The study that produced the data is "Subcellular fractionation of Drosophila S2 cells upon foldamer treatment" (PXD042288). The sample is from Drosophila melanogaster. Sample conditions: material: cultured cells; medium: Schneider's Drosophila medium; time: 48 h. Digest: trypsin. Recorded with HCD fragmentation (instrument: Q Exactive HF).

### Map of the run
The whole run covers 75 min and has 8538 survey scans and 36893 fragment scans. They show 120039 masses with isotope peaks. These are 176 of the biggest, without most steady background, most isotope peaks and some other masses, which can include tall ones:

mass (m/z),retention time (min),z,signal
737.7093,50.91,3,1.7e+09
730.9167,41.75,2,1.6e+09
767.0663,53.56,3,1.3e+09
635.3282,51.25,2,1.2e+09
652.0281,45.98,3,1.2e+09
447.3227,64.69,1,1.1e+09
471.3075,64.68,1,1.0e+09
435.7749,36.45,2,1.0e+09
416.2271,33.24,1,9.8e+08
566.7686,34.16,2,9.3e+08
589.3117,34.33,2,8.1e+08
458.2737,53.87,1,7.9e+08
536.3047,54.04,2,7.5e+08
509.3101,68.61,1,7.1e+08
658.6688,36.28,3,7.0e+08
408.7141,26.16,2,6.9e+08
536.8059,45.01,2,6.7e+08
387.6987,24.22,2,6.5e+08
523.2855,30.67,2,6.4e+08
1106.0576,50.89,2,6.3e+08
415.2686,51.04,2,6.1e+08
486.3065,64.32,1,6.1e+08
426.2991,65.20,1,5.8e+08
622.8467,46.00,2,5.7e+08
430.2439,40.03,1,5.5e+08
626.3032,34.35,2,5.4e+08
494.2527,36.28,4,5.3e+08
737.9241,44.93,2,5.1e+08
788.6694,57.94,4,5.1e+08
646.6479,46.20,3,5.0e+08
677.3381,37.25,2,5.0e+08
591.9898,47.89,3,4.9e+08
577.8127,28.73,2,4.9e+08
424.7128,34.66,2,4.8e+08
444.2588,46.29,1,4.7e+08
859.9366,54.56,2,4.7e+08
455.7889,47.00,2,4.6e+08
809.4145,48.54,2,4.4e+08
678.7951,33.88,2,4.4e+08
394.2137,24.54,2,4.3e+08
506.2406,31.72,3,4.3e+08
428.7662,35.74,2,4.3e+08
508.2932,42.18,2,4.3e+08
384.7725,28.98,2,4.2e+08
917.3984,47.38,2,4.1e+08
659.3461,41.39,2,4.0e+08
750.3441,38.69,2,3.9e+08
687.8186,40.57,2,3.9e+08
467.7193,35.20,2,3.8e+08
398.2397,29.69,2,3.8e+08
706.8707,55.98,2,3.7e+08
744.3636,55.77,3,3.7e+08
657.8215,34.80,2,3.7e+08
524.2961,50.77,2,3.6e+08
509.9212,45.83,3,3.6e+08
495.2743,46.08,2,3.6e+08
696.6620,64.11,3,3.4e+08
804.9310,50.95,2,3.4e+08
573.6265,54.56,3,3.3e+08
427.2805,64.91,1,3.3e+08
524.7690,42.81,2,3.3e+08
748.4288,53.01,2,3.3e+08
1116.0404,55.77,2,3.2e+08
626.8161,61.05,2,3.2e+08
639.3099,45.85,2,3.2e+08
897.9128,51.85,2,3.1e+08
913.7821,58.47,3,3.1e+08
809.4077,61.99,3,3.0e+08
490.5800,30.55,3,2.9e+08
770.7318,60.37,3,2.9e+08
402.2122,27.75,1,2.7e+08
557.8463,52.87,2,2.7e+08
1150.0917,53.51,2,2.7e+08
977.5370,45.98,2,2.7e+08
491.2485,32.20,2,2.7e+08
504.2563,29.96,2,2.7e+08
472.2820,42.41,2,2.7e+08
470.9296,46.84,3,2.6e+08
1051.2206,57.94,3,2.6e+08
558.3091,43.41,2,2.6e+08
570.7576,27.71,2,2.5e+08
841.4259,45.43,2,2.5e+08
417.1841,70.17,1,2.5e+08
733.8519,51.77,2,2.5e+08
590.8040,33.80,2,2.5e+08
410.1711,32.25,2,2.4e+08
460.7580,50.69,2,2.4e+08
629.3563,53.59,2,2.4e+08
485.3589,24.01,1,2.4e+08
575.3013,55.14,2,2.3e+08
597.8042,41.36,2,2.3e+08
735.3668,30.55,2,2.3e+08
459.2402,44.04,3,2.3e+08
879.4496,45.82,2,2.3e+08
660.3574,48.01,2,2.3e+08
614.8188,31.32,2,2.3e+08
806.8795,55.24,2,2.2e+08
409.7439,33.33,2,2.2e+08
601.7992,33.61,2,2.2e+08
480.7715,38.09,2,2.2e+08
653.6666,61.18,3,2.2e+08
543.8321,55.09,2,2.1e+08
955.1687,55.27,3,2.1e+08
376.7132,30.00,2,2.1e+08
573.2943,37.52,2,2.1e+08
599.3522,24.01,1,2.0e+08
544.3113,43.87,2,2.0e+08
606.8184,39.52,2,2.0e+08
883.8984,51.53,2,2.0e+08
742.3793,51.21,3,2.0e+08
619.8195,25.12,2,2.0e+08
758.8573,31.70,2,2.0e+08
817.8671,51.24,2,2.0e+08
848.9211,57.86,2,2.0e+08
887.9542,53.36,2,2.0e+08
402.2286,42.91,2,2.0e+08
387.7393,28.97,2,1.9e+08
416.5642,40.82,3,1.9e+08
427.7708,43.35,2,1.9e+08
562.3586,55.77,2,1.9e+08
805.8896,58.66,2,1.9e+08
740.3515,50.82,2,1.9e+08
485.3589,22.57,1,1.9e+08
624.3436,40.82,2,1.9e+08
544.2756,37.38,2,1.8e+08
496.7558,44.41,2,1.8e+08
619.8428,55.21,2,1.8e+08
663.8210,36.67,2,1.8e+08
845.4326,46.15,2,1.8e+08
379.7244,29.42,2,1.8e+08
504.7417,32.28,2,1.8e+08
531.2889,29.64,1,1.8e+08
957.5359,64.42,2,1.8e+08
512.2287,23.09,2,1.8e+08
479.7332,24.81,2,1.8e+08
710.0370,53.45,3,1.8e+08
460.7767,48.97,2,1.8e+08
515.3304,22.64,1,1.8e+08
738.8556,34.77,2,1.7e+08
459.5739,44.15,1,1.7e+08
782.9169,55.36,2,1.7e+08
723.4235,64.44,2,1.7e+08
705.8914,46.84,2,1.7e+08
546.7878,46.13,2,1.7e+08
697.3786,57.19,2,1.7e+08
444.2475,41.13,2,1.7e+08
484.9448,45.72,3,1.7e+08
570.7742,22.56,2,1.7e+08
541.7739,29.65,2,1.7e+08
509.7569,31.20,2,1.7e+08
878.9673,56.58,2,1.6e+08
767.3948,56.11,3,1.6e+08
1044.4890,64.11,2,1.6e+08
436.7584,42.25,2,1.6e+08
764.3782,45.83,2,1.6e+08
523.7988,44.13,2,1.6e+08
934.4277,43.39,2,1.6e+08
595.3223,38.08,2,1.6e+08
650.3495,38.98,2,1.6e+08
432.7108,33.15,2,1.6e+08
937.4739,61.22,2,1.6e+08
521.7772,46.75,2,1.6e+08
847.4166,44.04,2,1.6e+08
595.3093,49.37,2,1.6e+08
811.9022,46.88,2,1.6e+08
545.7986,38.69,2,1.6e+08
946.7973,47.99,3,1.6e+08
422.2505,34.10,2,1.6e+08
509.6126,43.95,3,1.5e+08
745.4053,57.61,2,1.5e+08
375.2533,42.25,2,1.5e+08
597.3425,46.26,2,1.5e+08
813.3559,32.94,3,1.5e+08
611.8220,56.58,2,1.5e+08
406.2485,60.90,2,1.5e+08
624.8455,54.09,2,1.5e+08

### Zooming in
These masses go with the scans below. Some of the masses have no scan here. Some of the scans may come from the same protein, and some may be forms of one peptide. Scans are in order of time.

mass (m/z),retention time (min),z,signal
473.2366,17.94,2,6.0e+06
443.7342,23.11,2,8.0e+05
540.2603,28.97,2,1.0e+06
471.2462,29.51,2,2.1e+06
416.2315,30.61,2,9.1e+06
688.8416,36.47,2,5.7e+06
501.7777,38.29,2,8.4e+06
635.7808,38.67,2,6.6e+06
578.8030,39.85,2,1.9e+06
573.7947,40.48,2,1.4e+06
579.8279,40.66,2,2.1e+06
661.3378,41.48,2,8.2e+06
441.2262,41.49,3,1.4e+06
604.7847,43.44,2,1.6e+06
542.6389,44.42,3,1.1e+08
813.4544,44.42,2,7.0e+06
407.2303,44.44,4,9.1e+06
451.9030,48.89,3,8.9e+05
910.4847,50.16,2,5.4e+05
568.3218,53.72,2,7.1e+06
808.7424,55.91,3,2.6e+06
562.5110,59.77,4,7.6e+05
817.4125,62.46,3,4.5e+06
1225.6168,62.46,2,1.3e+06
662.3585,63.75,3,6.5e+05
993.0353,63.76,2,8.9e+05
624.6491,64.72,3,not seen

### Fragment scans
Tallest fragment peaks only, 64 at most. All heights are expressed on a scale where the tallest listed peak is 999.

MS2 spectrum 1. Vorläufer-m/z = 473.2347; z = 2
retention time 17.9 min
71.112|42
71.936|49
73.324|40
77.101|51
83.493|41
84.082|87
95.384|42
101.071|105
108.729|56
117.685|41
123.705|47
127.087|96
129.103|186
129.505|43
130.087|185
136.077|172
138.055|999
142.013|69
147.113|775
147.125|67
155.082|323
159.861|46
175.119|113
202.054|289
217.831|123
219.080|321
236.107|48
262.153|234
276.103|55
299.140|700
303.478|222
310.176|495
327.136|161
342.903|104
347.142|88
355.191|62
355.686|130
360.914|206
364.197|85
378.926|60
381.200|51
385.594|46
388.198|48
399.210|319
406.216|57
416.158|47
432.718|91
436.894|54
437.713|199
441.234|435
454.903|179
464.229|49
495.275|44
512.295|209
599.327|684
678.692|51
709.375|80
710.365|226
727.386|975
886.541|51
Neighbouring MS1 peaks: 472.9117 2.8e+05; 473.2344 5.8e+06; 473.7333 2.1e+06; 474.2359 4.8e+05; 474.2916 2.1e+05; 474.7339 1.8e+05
Rank 1: AM(ox)QSLHSR [0.99]
Protein: Small ribosomal subunit protein eS10B (RpS10b, Q9VWG3)
Fragment assignments: 101.071 [imm(Q)], 155.082 [b2-CH4SO], 175.119 [y1], 219.080 [b2], 262.153 [y2], 347.142 [b3], 355.191 [y6-H2O^2+], 355.686 [y6-NH3^2+], 364.197 [y6^2+], 381.200 [y3-H2O], 399.210 [y3], 416.158 [b4-H2O], 437.713 [y7^2+], 441.234 [precursor-CH4SO^2+], 464.229 [precursor-H2O^2+], 512.295 [y4], 599.327 [y5], 709.375 [y6-H2O], 710.365 [y6-NH3], 727.386 [y6]

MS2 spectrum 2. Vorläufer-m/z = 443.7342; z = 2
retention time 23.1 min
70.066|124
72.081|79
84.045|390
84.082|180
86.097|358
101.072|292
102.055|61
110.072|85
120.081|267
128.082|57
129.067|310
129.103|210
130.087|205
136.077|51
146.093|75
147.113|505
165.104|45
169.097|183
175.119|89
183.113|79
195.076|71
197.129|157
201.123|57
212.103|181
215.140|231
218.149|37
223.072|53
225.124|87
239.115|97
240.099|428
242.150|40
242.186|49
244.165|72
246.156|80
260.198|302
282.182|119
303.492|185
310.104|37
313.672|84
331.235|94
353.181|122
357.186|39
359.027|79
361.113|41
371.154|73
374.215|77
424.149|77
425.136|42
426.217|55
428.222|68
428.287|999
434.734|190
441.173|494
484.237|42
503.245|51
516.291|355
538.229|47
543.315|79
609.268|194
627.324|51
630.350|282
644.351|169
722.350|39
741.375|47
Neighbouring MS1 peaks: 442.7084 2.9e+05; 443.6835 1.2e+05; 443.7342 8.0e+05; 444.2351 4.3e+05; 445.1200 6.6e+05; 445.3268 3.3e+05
Rank 1: QQSDPAIK [0.99]
Protein: Cystathionine beta-synthase (Cbs, Q9VRD9)
Fragment assignments: 70.066 [imm(P)], 84.045 [imm(Q-NH3)], 84.082 [imm(K-NH3)], 86.097 [imm(L/I)], 101.072 [a1], 129.103 [y1-H2O], 130.087 [y1-NH3], 147.113 [y1], 169.097 [int. PA], 239.115 [b2-H2O], 240.099 [b2-NH3], 242.186 [y2-H2O], 260.198 [y2], 282.182 [int. PAI], 331.235 [y3], 371.154 [int. SDPA], 428.287 [y4], 434.734 [precursor-H2O^2+], 441.173 [b4-H2O], 538.229 [b5-H2O], 543.315 [y5], 609.268 [b6-H2O], 630.350 [y6], 722.350 [b7-H2O], 741.375 [y7-NH3]

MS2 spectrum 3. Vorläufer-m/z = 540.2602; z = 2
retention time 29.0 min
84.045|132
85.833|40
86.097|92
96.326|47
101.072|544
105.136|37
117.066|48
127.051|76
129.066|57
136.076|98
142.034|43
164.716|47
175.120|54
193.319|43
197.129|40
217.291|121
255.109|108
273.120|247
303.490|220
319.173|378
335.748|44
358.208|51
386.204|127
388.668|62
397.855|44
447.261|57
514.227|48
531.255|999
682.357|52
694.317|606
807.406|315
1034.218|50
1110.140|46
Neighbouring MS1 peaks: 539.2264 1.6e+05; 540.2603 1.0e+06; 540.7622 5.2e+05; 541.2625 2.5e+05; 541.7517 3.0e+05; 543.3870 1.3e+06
Rank 1: GSQLYPDGSR [0.99]
Protein: Aldehyde oxidase 1 (AOX1, Q9VF53)
Fragment assignments: 84.045 [imm(Q-NH3)], 86.097 [imm(L/I)], 101.072 [imm(Q)], 117.066 [a2], 127.051 [b2-H2O], 136.076 [imm(Y)], 175.120 [y1], 255.109 [b3-H2O], 273.120 [b3], 319.173 [y3], 358.208 [a4], 386.204 [b4], 514.227 [y5-NH3], 531.255 [y5], 694.317 [y6], 807.406 [y7]

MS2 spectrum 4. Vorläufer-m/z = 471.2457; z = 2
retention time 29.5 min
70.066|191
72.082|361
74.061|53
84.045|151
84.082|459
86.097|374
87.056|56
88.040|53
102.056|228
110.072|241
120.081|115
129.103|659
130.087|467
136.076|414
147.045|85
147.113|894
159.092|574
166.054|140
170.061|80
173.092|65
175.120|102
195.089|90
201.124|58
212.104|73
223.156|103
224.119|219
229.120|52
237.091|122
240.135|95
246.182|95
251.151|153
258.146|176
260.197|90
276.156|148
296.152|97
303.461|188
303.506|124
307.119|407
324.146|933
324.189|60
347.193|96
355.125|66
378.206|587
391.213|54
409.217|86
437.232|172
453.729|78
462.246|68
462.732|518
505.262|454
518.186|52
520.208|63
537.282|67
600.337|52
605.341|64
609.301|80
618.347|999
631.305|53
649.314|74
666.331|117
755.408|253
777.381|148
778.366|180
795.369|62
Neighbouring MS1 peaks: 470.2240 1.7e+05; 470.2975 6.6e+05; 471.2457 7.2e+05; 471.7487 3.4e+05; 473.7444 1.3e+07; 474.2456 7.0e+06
Rank 1: WHLGTAEK [0.99]
Protein: Cystathionine beta-synthase (Cbs, Q9VRD9)
Fragment assignments: 74.061 [imm(T)], 84.045 [imm(E-H2O)], 84.082 [imm(K-NH3)], 86.097 [imm(L/I)], 102.056 [imm(E)], 110.072 [imm(H)], 129.103 [y1-H2O], 130.087 [y1-NH3], 147.113 [y1], 159.092 [imm(W)], 173.092 [int. TA], 223.156 [int. HL-CO], 251.151 [int. HL], 258.146 [y2-H2O], 276.156 [y2], 296.152 [a2], 324.146 [b2], 347.193 [y3], 378.206 [y7^2+], 409.217 [int. HLGT], 437.232 [b3], 462.246 [precursor-H2O^2+], 462.732 [precursor-NH3^2+], 505.262 [y5], 600.337 [y6-H2O], 618.347 [y6], 666.331 [b6], 755.408 [y7]

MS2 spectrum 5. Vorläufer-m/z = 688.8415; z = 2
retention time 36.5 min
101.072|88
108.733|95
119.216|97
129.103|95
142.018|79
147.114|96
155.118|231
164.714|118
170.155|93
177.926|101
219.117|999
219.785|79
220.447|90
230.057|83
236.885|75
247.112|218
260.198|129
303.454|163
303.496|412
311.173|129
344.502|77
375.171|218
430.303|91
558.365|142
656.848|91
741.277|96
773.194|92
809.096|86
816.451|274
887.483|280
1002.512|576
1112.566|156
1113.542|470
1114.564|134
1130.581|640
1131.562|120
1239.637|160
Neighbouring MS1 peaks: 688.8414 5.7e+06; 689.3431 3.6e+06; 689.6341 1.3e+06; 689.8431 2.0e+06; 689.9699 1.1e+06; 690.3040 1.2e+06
Rank 1: M(ox)VQDAEEQGLLK [0.99]
Protein: Cystathionine beta-synthase (Cbs, Q9VRD9)
Fragment assignments: 101.072 [imm(Q)], 129.103 [y1-H2O], 147.114 [y1], 219.117 [a2], 247.112 [b2], 260.198 [y2], 311.173 [b3-CH4SO], 375.171 [b3], 430.303 [y4], 558.365 [y5], 656.848 [precursor-CH4SO^2+], 816.451 [y7], 887.483 [y8], 1002.512 [y9], 1112.566 [y10-H2O], 1113.542 [y10-NH3], 1130.581 [y10]

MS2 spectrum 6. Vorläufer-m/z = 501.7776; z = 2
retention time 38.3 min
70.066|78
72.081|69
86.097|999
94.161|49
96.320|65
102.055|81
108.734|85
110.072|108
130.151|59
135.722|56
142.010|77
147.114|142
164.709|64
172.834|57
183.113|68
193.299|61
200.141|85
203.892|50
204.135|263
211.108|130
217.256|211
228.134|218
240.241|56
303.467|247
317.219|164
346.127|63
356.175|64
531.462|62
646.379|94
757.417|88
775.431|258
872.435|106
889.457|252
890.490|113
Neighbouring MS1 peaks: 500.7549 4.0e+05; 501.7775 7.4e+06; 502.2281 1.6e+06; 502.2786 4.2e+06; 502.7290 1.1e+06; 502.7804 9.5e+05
Rank 1: LNESEILGK [0.99]
Protein: Cystathionine beta-synthase (Cbs, Q9VRD9)
Fragment assignments: 86.097 [imm(L/I)], 102.055 [imm(E)], 147.114 [y1], 200.141 [a2], 204.135 [y2], 211.108 [b2-NH3], 228.134 [b2], 317.219 [y3], 346.127 [int. ESE], 646.379 [y6], 757.417 [y7-H2O], 775.431 [y7], 872.435 [y8-NH3], 889.457 [y8]

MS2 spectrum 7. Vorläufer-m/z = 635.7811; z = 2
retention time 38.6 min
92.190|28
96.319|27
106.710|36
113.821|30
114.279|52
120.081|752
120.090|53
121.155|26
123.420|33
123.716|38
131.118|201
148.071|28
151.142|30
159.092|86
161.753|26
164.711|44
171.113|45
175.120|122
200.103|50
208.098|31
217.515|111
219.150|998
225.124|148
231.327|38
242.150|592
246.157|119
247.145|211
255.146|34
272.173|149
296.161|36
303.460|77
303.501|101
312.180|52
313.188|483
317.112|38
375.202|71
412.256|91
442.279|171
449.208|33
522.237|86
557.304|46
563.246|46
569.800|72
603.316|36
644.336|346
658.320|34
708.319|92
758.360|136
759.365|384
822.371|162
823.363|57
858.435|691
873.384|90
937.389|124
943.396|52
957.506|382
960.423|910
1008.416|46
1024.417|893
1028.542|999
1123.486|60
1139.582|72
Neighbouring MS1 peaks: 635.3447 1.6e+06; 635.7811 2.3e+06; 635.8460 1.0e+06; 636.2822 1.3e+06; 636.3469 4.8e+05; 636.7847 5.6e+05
Rank 1: FVSDNWM(ox)EAR [0.99]
Protein: Cystathionine beta-synthase (Cbs, Q9VRD9)
Fragment assignments: 120.081 [imm(F)], 159.092 [imm(W)], 175.120 [y1], 219.150 [a2], 246.157 [y2], 247.145 [b2], 317.112 [int. SDN], 375.202 [y3], 449.208 [b4], 522.237 [y4], 563.246 [b5], 708.319 [y5], 758.360 [y6-CH4SO], 822.371 [y6], 873.384 [y7-CH4SO], 937.389 [y7], 960.423 [y8-CH4SO], 1024.417 [y8], 1123.486 [y9]
Probably mixed in: IQAVVDSDAVPR, charge 2, m/z 635.34; its peaks: 242.150 [b2], 272.173 [y2], 313.188 [b3], 412.256 [b4], 442.279 [y4], 557.304 [y5], 644.336 [y6], 759.365 [y7], 858.435 [y8], 957.506 [y9], 1028.542 [y10]

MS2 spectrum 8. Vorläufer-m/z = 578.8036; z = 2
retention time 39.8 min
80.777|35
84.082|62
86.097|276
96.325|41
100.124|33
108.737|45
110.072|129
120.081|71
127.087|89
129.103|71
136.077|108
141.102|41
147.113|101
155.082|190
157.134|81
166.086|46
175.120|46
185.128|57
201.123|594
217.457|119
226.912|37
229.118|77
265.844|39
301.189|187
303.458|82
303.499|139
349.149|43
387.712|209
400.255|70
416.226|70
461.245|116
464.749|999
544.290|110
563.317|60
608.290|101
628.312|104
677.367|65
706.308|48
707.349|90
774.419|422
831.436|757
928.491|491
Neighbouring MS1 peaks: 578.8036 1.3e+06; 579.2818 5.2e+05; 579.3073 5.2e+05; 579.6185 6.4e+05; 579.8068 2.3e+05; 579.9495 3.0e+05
Rank 1: DIPGPNYVGPK [0.99]
Protein: Aldehyde oxidase 1 (AOX1, Q9VF53)
Fragment assignments: 84.082 [imm(K-NH3)], 86.097 [imm(L/I)], 127.087 [int. PG-CO], 129.103 [y1-H2O], 136.077 [imm(Y)], 147.113 [y1], 155.082 [int. PG], 201.123 [a2], 229.118 [b2], 301.189 [y3], 387.712 [y7^2+], 400.255 [y4], 416.226 [y8^2+], 464.749 [y9^2+], 563.317 [y5], 628.312 [int. PGPNYV], 677.367 [y6], 774.419 [y7], 831.436 [y8], 928.491 [y9]

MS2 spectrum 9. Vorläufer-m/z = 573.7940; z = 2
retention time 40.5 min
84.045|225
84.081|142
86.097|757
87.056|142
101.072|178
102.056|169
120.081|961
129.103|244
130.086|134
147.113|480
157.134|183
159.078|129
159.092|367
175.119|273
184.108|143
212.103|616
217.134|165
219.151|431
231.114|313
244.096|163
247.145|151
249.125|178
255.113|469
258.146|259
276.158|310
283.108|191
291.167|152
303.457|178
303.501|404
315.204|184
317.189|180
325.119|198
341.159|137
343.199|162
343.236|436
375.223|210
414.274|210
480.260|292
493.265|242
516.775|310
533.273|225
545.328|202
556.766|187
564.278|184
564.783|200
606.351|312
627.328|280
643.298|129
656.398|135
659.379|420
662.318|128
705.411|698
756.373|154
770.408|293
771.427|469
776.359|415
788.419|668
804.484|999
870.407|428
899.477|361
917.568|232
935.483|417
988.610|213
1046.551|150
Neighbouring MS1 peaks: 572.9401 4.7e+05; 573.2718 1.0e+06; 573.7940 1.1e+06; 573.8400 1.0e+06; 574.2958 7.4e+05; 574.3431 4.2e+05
Rank 1: NPFENGLVEK [0.99]
Protein: Aldehyde oxidase 1 (AOX1, Q9VF53)
Fragment assignments: 84.045 [imm(E-H2O)], 84.081 [imm(K-NH3)], 86.097 [imm(L/I)], 87.056 [a1], 102.056 [imm(E)], 120.081 [imm(F)], 129.103 [y1-H2O], 130.086 [y1-NH3], 147.113 [y1], 184.108 [a2], 212.103 [b2], 258.146 [y2-H2O], 276.158 [y2], 341.159 [b3-H2O], 375.223 [y3], 516.775 [y9^2+], 545.328 [y5], 564.783 [precursor-H2O^2+], 659.379 [y6], 770.408 [y7-H2O], 788.419 [y7], 935.483 [y8]
Probably mixed in: ASAIVVITTSGK, charge 2, m/z 573.84; its peaks: 159.078 [b2], 291.167 [y3], 343.199 [b4], 493.265 [y5], 606.351 [y6], 705.411 [y7], 804.484 [y8], 917.568 [y9], 988.610 [y10]

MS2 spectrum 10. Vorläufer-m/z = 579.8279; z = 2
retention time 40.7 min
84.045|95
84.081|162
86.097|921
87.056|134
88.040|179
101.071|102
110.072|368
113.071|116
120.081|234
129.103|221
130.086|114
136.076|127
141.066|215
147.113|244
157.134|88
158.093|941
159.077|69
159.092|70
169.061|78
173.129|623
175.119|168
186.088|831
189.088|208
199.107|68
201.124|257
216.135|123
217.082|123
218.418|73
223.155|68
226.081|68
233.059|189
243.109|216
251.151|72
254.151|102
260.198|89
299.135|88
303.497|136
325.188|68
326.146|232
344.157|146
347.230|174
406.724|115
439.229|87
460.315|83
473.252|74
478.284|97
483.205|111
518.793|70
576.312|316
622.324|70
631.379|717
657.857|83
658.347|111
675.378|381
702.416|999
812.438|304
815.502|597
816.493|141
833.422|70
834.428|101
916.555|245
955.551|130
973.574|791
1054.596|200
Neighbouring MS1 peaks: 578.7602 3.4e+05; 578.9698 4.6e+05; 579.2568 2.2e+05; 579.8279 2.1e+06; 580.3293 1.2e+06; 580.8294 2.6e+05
Rank 1: NAGTLAGNLSIK [0.99]
Protein: Aldehyde oxidase 1 (AOX1, Q9VF53)
Fragment assignments: 84.081 [imm(K-NH3)], 86.097 [imm(L/I)], 87.056 [a1], 129.103 [y1-H2O], 130.086 [y1-NH3], 141.066 [int. GT-H2O], 147.113 [y1], 158.093 [a2], 159.077 [int. GT], 169.061 [b2-NH3], 173.129 [int. LS-CO], 186.088 [b2], 201.124 [int. LS], 226.081 [b3-NH3], 243.109 [b3], 260.198 [y2], 326.146 [b4-H2O], 344.157 [b4], 347.230 [y3], 439.229 [b5-H2O], 460.315 [y4], 478.284 [y10-H2O^2+], 631.379 [y6], 702.416 [y7], 815.502 [y8], 916.555 [y9], 955.551 [y10-H2O], 973.574 [y10]

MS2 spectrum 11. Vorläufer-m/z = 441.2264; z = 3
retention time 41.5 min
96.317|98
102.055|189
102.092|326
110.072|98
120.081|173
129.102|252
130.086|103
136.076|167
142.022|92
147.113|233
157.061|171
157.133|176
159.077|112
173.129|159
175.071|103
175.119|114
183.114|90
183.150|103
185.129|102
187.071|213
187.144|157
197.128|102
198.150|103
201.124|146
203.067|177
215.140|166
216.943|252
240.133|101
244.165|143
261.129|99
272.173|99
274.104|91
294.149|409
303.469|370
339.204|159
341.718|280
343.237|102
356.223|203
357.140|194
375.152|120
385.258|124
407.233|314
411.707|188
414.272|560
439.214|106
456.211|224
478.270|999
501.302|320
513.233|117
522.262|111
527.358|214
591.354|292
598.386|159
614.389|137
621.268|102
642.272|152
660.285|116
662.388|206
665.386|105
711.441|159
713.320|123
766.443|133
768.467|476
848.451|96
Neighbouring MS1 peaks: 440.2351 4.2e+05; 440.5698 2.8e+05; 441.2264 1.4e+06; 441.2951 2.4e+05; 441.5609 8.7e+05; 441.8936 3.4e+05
Rank 1: SDATVGEAIALM(ox)K [0.99]
Protein: Cystathionine beta-synthase (Cbs, Q9VRD9)
Fragment assignments: 102.055 [imm(E)], 129.102 [y1-H2O], 130.086 [y1-NH3], 147.113 [y1], 175.071 [a2], 203.067 [b2], 274.104 [b3], 294.149 [y2], 343.237 [y3-CH4SO], 357.140 [b4-H2O], 375.152 [b4], 407.233 [y3], 414.272 [y4-CH4SO], 456.211 [b5-H2O], 478.270 [y4], 513.233 [b6-H2O], 527.358 [y5-CH4SO], 591.354 [y5], 642.272 [b7-H2O], 660.285 [b7], 662.388 [y6], 848.451 [y8]

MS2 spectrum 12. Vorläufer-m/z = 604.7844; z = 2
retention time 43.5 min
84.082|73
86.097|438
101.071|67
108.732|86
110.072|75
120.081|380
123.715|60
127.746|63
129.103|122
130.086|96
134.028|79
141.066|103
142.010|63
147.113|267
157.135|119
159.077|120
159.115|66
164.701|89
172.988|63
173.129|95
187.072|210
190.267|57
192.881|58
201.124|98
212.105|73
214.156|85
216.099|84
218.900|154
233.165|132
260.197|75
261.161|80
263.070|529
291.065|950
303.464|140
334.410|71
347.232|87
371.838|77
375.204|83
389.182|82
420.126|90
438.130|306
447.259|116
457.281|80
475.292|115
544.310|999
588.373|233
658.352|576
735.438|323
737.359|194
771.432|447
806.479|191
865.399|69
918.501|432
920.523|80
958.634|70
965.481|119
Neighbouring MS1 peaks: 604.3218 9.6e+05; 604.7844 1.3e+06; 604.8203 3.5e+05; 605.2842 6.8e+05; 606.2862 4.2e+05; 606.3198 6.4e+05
Rank 1: C[+58.0055]EFLNPGGSVK [0.90]
Protein: Cystathionine beta-synthase (Cbs, Q9VRD9)
Fragment assignments: 84.082 [imm(K-NH3)], 86.097 [imm(L/I)], 120.081 [imm(F)], 129.103 [y1-H2O], 130.086 [y1-NH3], 134.028 [a1], 147.113 [y1], 212.105 [int. NP], 233.165 [int. FL-CO], 261.161 [int. FL], 263.070 [a2], 291.065 [b2], 375.204 [int. FLN], 420.126 [b3-H2O], 438.130 [b3], 447.259 [y5], 544.310 [y6], 658.352 [y7], 771.432 [y8], 918.501 [y9]
Probably mixed in: GETNAFIQSIK, charge 2, m/z 604.32; its peaks: 187.072 [b2], 260.197 [y2], 347.232 [y3], 475.292 [y4], 588.373 [y5], 735.438 [y6], 806.479 [y7], 920.523 [y8]

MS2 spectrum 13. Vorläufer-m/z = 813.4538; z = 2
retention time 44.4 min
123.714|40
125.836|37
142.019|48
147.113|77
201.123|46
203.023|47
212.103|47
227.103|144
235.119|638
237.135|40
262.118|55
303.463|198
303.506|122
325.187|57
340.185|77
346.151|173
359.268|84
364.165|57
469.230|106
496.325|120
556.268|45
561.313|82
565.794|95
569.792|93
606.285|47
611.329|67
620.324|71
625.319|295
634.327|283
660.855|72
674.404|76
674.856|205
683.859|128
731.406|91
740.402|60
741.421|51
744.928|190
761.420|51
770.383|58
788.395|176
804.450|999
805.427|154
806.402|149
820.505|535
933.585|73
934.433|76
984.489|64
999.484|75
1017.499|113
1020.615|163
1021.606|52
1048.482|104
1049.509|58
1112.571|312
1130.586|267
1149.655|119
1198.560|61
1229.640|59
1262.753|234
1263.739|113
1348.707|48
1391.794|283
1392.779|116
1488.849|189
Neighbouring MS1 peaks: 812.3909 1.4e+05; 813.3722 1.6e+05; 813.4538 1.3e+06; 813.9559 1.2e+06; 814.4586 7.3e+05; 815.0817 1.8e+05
Rank 1: HPELESIPNLHVIK [0.99]
Protein: Small ribosomal subunit protein eS10B (RpS10b, Q9VWG3)
Fragment assignments: 147.113 [y1], 201.123 [int. SI], 212.103 [int. PN], 227.103 [int. PE], 235.119 [b2], 237.135 [int. HV], 325.187 [int. IPN], 340.185 [int. PEL], 346.151 [b3-H2O], 359.268 [y3], 364.165 [b3], 469.230 [int. PELE], 496.325 [y4], 561.313 [int. PNLHV], 565.794 [b10^2+], 606.285 [b5], 625.319 [b11-H2O^2+], 634.327 [b11^2+], 674.404 [int. PNLHVI], 674.856 [b12-H2O^2+], 683.859 [b12^2+], 731.406 [b13-H2O^2+], 740.402 [b13^2+], 744.928 [y13^2+], 788.395 [b7-H2O], 804.450 [precursor-H2O^2+], 806.402 [b7], 820.505 [y7], 933.585 [y8], 999.484 [b9-H2O], 1017.499 [b9], 1020.615 [y9], 1112.571 [b10-H2O], 1130.586 [b10], 1149.655 [y10], 1262.753 [y11], 1348.707 [b12-H2O], 1391.794 [y12], 1488.849 [y13]

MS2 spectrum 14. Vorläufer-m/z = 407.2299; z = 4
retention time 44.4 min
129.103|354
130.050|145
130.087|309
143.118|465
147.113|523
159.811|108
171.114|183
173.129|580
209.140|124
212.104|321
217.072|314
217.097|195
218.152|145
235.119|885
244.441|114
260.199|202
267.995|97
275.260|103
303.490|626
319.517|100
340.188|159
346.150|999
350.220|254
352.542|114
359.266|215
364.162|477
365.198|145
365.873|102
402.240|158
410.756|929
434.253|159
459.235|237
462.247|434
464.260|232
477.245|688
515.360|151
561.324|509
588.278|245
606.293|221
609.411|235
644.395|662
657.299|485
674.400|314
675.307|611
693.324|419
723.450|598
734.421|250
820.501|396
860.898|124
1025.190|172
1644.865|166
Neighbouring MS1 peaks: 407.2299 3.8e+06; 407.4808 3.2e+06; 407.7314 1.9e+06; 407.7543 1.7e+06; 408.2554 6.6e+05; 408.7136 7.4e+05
The same neutral mass as scan 13, at another charge and at about the same time. Recurring here: that scan's b2, b3, b5, y1, y3 and y7.
Rank 1: HPELESIPNLHVIK [0.99]
Protein: Small ribosomal subunit protein eS10B (RpS10b, Q9VWG3)
Fragment assignments: 129.103 [y1-H2O], 130.087 [y1-NH3], 147.113 [y1], 212.104 [int. PN], 235.119 [b2], 260.199 [y2], 340.188 [int. PEL], 346.150 [b3-H2O], 350.220 [int. LHV], 359.266 [y3], 364.162 [b3], 402.240 [y7-NH3^2+], 410.756 [y7^2+], 459.235 [b4-H2O], 462.247 [int. PNLH], 464.260 [int. NLHV], 477.245 [b4], 588.278 [b5-H2O], 606.293 [b5], 609.411 [y5], 674.400 [int. PNLHVI], 675.307 [b6-H2O], 693.324 [b6], 723.450 [y6], 820.501 [y7]

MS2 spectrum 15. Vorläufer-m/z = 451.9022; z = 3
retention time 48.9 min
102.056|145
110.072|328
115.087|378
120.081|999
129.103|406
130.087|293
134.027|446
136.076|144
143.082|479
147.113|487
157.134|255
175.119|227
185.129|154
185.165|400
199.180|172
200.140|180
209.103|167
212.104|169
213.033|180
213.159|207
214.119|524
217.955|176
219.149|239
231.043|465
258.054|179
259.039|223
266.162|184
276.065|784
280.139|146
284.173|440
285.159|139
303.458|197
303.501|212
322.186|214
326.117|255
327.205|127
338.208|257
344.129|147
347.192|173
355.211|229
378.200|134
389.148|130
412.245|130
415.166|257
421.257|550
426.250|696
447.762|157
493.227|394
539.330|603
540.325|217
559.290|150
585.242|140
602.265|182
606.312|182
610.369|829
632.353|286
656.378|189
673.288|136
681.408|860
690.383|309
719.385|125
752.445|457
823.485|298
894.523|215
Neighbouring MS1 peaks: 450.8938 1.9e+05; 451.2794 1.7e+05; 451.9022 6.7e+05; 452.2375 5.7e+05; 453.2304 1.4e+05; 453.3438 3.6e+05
Rank 1: C[+58.0055]NLAAAAAALAAHK [0.90]
Protein: Aldehyde oxidase 1 (AOX1, Q9VF53)
Fragment assignments: 110.072 [imm(H)], 115.087 [int. AA-CO], 129.103 [y1-H2O], 130.087 [y1-NH3], 134.027 [a1], 143.082 [int. AA], 147.113 [y1], 157.134 [int. LA-CO], 185.129 [int. LA], 209.103 [int. AH], 214.119 [int. AAA], 258.054 [b2-H2O], 259.039 [b2-NH3], 266.162 [y2-H2O], 276.065 [b2], 280.139 [int. AAH], 284.173 [y2], 285.159 [int. AAAA], 327.205 [int. LAAA], 355.211 [y3], 389.148 [b3], 412.245 [y9^2+], 426.250 [y4], 447.762 [y10^2+], 539.330 [y5], 585.242 [b6-NH3], 602.265 [b6], 610.369 [y6], 681.408 [y7], 752.445 [y8], 823.485 [y9], 894.523 [y10]

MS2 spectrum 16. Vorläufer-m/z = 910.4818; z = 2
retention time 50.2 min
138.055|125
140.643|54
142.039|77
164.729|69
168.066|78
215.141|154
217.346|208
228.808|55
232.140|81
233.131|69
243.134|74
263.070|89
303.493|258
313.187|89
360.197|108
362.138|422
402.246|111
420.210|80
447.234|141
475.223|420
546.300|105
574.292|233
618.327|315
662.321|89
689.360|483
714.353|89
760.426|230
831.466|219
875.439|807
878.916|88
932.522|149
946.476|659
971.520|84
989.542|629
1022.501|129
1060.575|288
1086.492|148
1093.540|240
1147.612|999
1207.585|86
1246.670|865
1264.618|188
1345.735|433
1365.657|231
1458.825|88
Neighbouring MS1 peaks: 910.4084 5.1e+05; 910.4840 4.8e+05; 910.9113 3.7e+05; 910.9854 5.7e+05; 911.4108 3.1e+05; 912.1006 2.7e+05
Rank 1: VDM(ox)IVVSAGTAGTISGIGR [0.99]
Protein: Cystathionine beta-synthase (Cbs, Q9VRD9)
Fragment assignments: 215.141 [int. TI], 232.140 [y2], 263.070 [int. DM(ox)], 360.197 [int. M(ox)IV], 362.138 [b3], 402.246 [y4], 475.223 [b4], 574.292 [b5], 760.426 [y8], 831.466 [y9], 932.522 [y10], 971.520 [y11-H2O], 989.542 [y11], 1060.575 [y12], 1147.612 [y13], 1246.670 [y14], 1345.735 [y15], 1458.825 [y16]

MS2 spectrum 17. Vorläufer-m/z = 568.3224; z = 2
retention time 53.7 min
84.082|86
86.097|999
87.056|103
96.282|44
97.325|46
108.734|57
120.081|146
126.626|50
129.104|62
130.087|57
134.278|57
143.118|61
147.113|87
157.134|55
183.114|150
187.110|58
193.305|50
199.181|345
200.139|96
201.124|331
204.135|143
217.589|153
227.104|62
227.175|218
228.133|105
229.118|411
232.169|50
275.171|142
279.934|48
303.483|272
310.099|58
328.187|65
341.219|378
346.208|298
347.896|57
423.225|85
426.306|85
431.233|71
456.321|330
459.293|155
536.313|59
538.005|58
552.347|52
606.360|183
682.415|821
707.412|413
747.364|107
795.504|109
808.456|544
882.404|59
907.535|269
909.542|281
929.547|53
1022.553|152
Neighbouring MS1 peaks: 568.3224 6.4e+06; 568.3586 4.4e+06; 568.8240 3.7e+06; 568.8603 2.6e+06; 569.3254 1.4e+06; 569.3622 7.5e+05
Rank 1: LDVTTFIAAGK [0.99]
Protein: Cystathionine beta-synthase (Cbs, Q9VRD9)
Fragment assignments: 84.082 [imm(K-NH3)], 86.097 [imm(L/I)], 120.081 [imm(F)], 129.104 [y1-H2O], 130.087 [y1-NH3], 147.113 [y1], 187.110 [y2-NH3], 201.124 [a2], 204.135 [y2], 229.118 [b2], 275.171 [y3], 328.187 [b3], 346.208 [y4], 459.293 [y5], 606.360 [y6], 707.412 [y7], 808.456 [y8], 907.535 [y9], 1022.553 [y10]
Probably mixed in: LLNLPEPVIK, charge 2, m/z 568.36; its peaks: 227.175 [b2], 341.219 [b3], 456.321 [y4], 682.415 [y6], 795.504 [y7], 909.542 [y8]

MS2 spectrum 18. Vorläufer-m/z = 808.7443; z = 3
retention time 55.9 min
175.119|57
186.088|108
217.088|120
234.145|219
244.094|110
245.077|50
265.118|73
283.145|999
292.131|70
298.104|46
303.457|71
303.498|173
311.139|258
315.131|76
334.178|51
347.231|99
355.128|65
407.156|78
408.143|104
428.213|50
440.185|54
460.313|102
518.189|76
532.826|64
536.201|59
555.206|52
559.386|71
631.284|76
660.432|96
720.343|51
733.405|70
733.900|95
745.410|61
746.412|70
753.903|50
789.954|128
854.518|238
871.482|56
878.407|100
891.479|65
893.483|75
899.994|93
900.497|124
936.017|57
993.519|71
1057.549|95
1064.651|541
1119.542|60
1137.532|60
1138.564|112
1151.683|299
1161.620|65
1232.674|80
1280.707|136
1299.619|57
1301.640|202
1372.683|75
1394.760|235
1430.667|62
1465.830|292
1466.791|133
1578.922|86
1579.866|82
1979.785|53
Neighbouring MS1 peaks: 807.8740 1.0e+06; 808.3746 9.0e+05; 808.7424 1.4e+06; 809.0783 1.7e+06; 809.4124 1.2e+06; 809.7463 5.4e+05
Rank 1: FYEDAGYLANESPIGHTVLLSK [0.99]
Protein: Aldehyde oxidase 1 (AOX1, Q9VF53)
Fragment assignments: 186.088 [int. AN], 234.145 [y2], 244.094 [int. NE], 245.077 [int. ED], 283.145 [a2], 292.131 [int. AGY], 311.139 [b2], 315.131 [int. ANE], 334.178 [int. GYL], 347.231 [y3], 407.156 [int. DAGY], 408.143 [int. YED], 428.213 [int. LANE], 440.185 [b3], 460.313 [y4], 532.826 [y10^2+], 555.206 [b4], 559.386 [y5], 660.432 [y6], 733.405 [y14^2+], 789.954 [y15^2+], 854.518 [y8], 871.482 [y16^2+], 891.479 [y17-NH3^2+], 899.994 [y17^2+], 900.497 [y17^2+ isotope], 1057.549 [y20^2+], 1064.651 [y10], 1151.683 [y11], 1280.707 [y12], 1394.760 [y13], 1465.830 [y14]

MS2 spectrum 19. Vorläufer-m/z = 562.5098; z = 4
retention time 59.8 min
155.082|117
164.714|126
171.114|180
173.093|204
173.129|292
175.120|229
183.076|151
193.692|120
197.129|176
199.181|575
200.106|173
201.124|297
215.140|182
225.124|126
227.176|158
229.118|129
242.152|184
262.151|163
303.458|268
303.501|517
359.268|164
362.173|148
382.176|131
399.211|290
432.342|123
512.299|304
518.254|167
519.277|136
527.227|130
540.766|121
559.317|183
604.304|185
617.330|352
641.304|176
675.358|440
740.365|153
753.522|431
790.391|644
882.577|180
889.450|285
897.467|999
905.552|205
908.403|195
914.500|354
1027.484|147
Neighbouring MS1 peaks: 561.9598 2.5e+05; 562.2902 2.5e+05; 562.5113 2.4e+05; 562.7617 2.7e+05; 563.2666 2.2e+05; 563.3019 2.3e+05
Rank 1: unassigned

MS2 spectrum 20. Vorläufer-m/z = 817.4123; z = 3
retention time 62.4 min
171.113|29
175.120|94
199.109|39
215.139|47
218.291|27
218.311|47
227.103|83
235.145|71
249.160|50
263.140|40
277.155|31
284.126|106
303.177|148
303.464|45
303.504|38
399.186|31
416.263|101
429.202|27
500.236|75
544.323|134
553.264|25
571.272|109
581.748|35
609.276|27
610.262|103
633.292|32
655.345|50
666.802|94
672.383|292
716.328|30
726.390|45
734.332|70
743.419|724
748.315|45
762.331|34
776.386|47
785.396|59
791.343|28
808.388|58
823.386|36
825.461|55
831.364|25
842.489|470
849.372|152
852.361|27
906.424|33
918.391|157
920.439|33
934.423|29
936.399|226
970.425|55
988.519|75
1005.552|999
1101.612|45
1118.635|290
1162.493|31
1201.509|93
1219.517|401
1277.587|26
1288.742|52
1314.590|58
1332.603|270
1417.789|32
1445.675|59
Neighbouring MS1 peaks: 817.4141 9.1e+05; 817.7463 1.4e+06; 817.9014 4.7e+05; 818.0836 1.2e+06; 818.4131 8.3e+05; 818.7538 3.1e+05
Rank 1: TPTEAAYDSPEGLIYVAQQLQR [0.98]
Protein: Cystathionine beta-synthase (Cbs, Q9VRD9)
Fragment assignments: 171.113 [a2], 175.120 [y1], 199.109 [b2], 227.103 [int. PE], 235.145 [int. YV-CO], 249.160 [int. IY-CO], 263.140 [int. YV], 277.155 [int. IY], 284.126 [int. PEG], 303.177 [y2], 399.186 [int. PTEA], 416.263 [y3], 429.202 [b4], 500.236 [b5], 544.323 [y4], 553.264 [b6-H2O], 571.272 [b6], 633.292 [int. PTEAAY], 672.383 [y5], 716.328 [b7-H2O], 726.390 [y6-NH3], 734.332 [b7], 743.419 [y6], 825.461 [y7-NH3], 831.364 [b8-H2O], 842.489 [y7], 849.372 [b8], 918.391 [b9-H2O], 936.399 [b9], 988.519 [y8-NH3], 1005.552 [y8], 1101.612 [y9-NH3], 1118.635 [y9], 1162.493 [b11], 1201.509 [b12-H2O], 1219.517 [b12], 1288.742 [y11], 1314.590 [b13-H2O], 1332.603 [b13], 1417.789 [y12], 1445.675 [b14]

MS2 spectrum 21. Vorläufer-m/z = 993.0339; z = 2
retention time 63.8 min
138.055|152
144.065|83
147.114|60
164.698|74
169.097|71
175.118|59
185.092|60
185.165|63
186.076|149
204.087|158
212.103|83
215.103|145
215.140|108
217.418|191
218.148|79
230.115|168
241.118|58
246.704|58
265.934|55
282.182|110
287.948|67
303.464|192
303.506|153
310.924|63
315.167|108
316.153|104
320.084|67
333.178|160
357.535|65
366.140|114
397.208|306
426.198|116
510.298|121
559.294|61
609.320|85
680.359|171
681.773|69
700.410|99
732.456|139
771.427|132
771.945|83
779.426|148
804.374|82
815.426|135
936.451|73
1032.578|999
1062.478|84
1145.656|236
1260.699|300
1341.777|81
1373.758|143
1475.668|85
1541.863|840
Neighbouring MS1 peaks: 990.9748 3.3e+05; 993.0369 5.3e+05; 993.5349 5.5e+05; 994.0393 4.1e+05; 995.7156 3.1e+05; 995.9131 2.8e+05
Rank 1: VDTQPALDLPGVVAYLDAK [0.99]
Protein: Aldehyde oxidase 1 (AOX1, Q9VF53)
Fragment assignments: 147.114 [y1], 169.097 [int. PA], 212.103 [int. TQ-H2O], 215.103 [b2], 218.148 [y2], 230.115 [int. TQ], 282.182 [int. PAL], 315.167 [y3-H2O], 316.153 [b3], 333.178 [y3], 397.208 [int. PALD], 426.198 [b4-H2O], 609.320 [y5], 680.359 [y6], 771.427 [y15^2+], 779.426 [y7], 936.451 [b9-NH3], 1032.578 [y10], 1145.656 [y11], 1260.699 [y12], 1373.758 [y13], 1541.863 [y15]

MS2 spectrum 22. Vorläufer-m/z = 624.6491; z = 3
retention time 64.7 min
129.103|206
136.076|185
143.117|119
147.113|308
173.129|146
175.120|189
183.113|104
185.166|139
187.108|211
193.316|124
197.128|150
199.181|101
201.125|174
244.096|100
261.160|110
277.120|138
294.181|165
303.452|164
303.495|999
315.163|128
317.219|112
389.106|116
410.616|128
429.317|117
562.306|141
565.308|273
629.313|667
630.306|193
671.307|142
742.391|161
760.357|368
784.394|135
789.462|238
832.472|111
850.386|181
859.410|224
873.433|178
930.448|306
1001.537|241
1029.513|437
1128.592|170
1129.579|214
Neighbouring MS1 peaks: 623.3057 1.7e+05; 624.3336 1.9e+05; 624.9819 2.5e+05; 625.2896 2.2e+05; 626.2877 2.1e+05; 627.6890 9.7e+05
Rank 1: unknown

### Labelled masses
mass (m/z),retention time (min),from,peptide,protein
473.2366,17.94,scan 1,AM(ox)QSLHSR,RpS10b
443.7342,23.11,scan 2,QQSDPAIK,Cbs
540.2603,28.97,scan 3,GSQLYPDGSR,AOX1
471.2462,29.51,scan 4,WHLGTAEK,Cbs
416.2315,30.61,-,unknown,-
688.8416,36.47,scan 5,M(ox)VQDAEEQGLLK,Cbs
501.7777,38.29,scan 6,LNESEILGK,Cbs
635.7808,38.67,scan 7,FVSDNWM(ox)EAR,Cbs
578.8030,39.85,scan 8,DIPGPNYVGPK,AOX1
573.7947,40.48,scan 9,NPFENGLVEK,AOX1
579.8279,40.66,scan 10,NAGTLAGNLSIK,AOX1
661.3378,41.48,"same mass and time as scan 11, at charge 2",SDATVGEAIALM(ox)K,Cbs
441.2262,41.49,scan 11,SDATVGEAIALM(ox)K,Cbs
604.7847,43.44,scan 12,C[+58.0055]EFLNPGGSVK,Cbs
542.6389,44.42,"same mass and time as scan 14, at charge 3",HPELESIPNLHVIK,RpS10b
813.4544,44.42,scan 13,HPELESIPNLHVIK,RpS10b
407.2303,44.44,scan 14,HPELESIPNLHVIK,RpS10b
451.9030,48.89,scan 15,C[+58.0055]NLAAAAAALAAHK,AOX1
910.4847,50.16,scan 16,VDM(ox)IVVSAGTAGTISGIGR,Cbs
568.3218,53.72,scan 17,LDVTTFIAAGK,Cbs
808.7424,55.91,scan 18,FYEDAGYLANESPIGHTVLLSK,AOX1
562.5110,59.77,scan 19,unknown,-
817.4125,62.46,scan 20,TPTEAAYDSPEGLIYVAQQLQR,Cbs
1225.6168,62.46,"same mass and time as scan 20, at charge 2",TPTEAAYDSPEGLIYVAQQLQR,Cbs
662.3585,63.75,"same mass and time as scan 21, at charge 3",VDTQPALDLPGVVAYLDAK,AOX1
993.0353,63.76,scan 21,VDTQPALDLPGVVAYLDAK,AOX1
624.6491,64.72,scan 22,unknown,-

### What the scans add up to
- Scans 1, 13 and 14: 2 peptides of Small ribosomal subunit protein eS10B (RpS10b, Q9VWG3). These scans cover residues 32-53 of its 160 residues.
- Scans 2, 4, 5, 6, 7, 11, 12, 16, 17 and 20: 10 peptides of Cystathionine beta-synthase (Cbs, Q9VRD9). These scans cover residues 24-31, 78-88, 95-106, 160-181, 217-235, 354-363, 395-407, 443-450, 459-467 and 498-508 of its 522 residues.
- Scans 3, 8, 9, 10, 15, 18 and 21: 7 peptides of Aldehyde oxidase 1 (AOX1, Q9VF53). These scans cover residues 204-213, 323-334, 455-464, 588-617, 787-800 and 845-866 of its 1273 residues.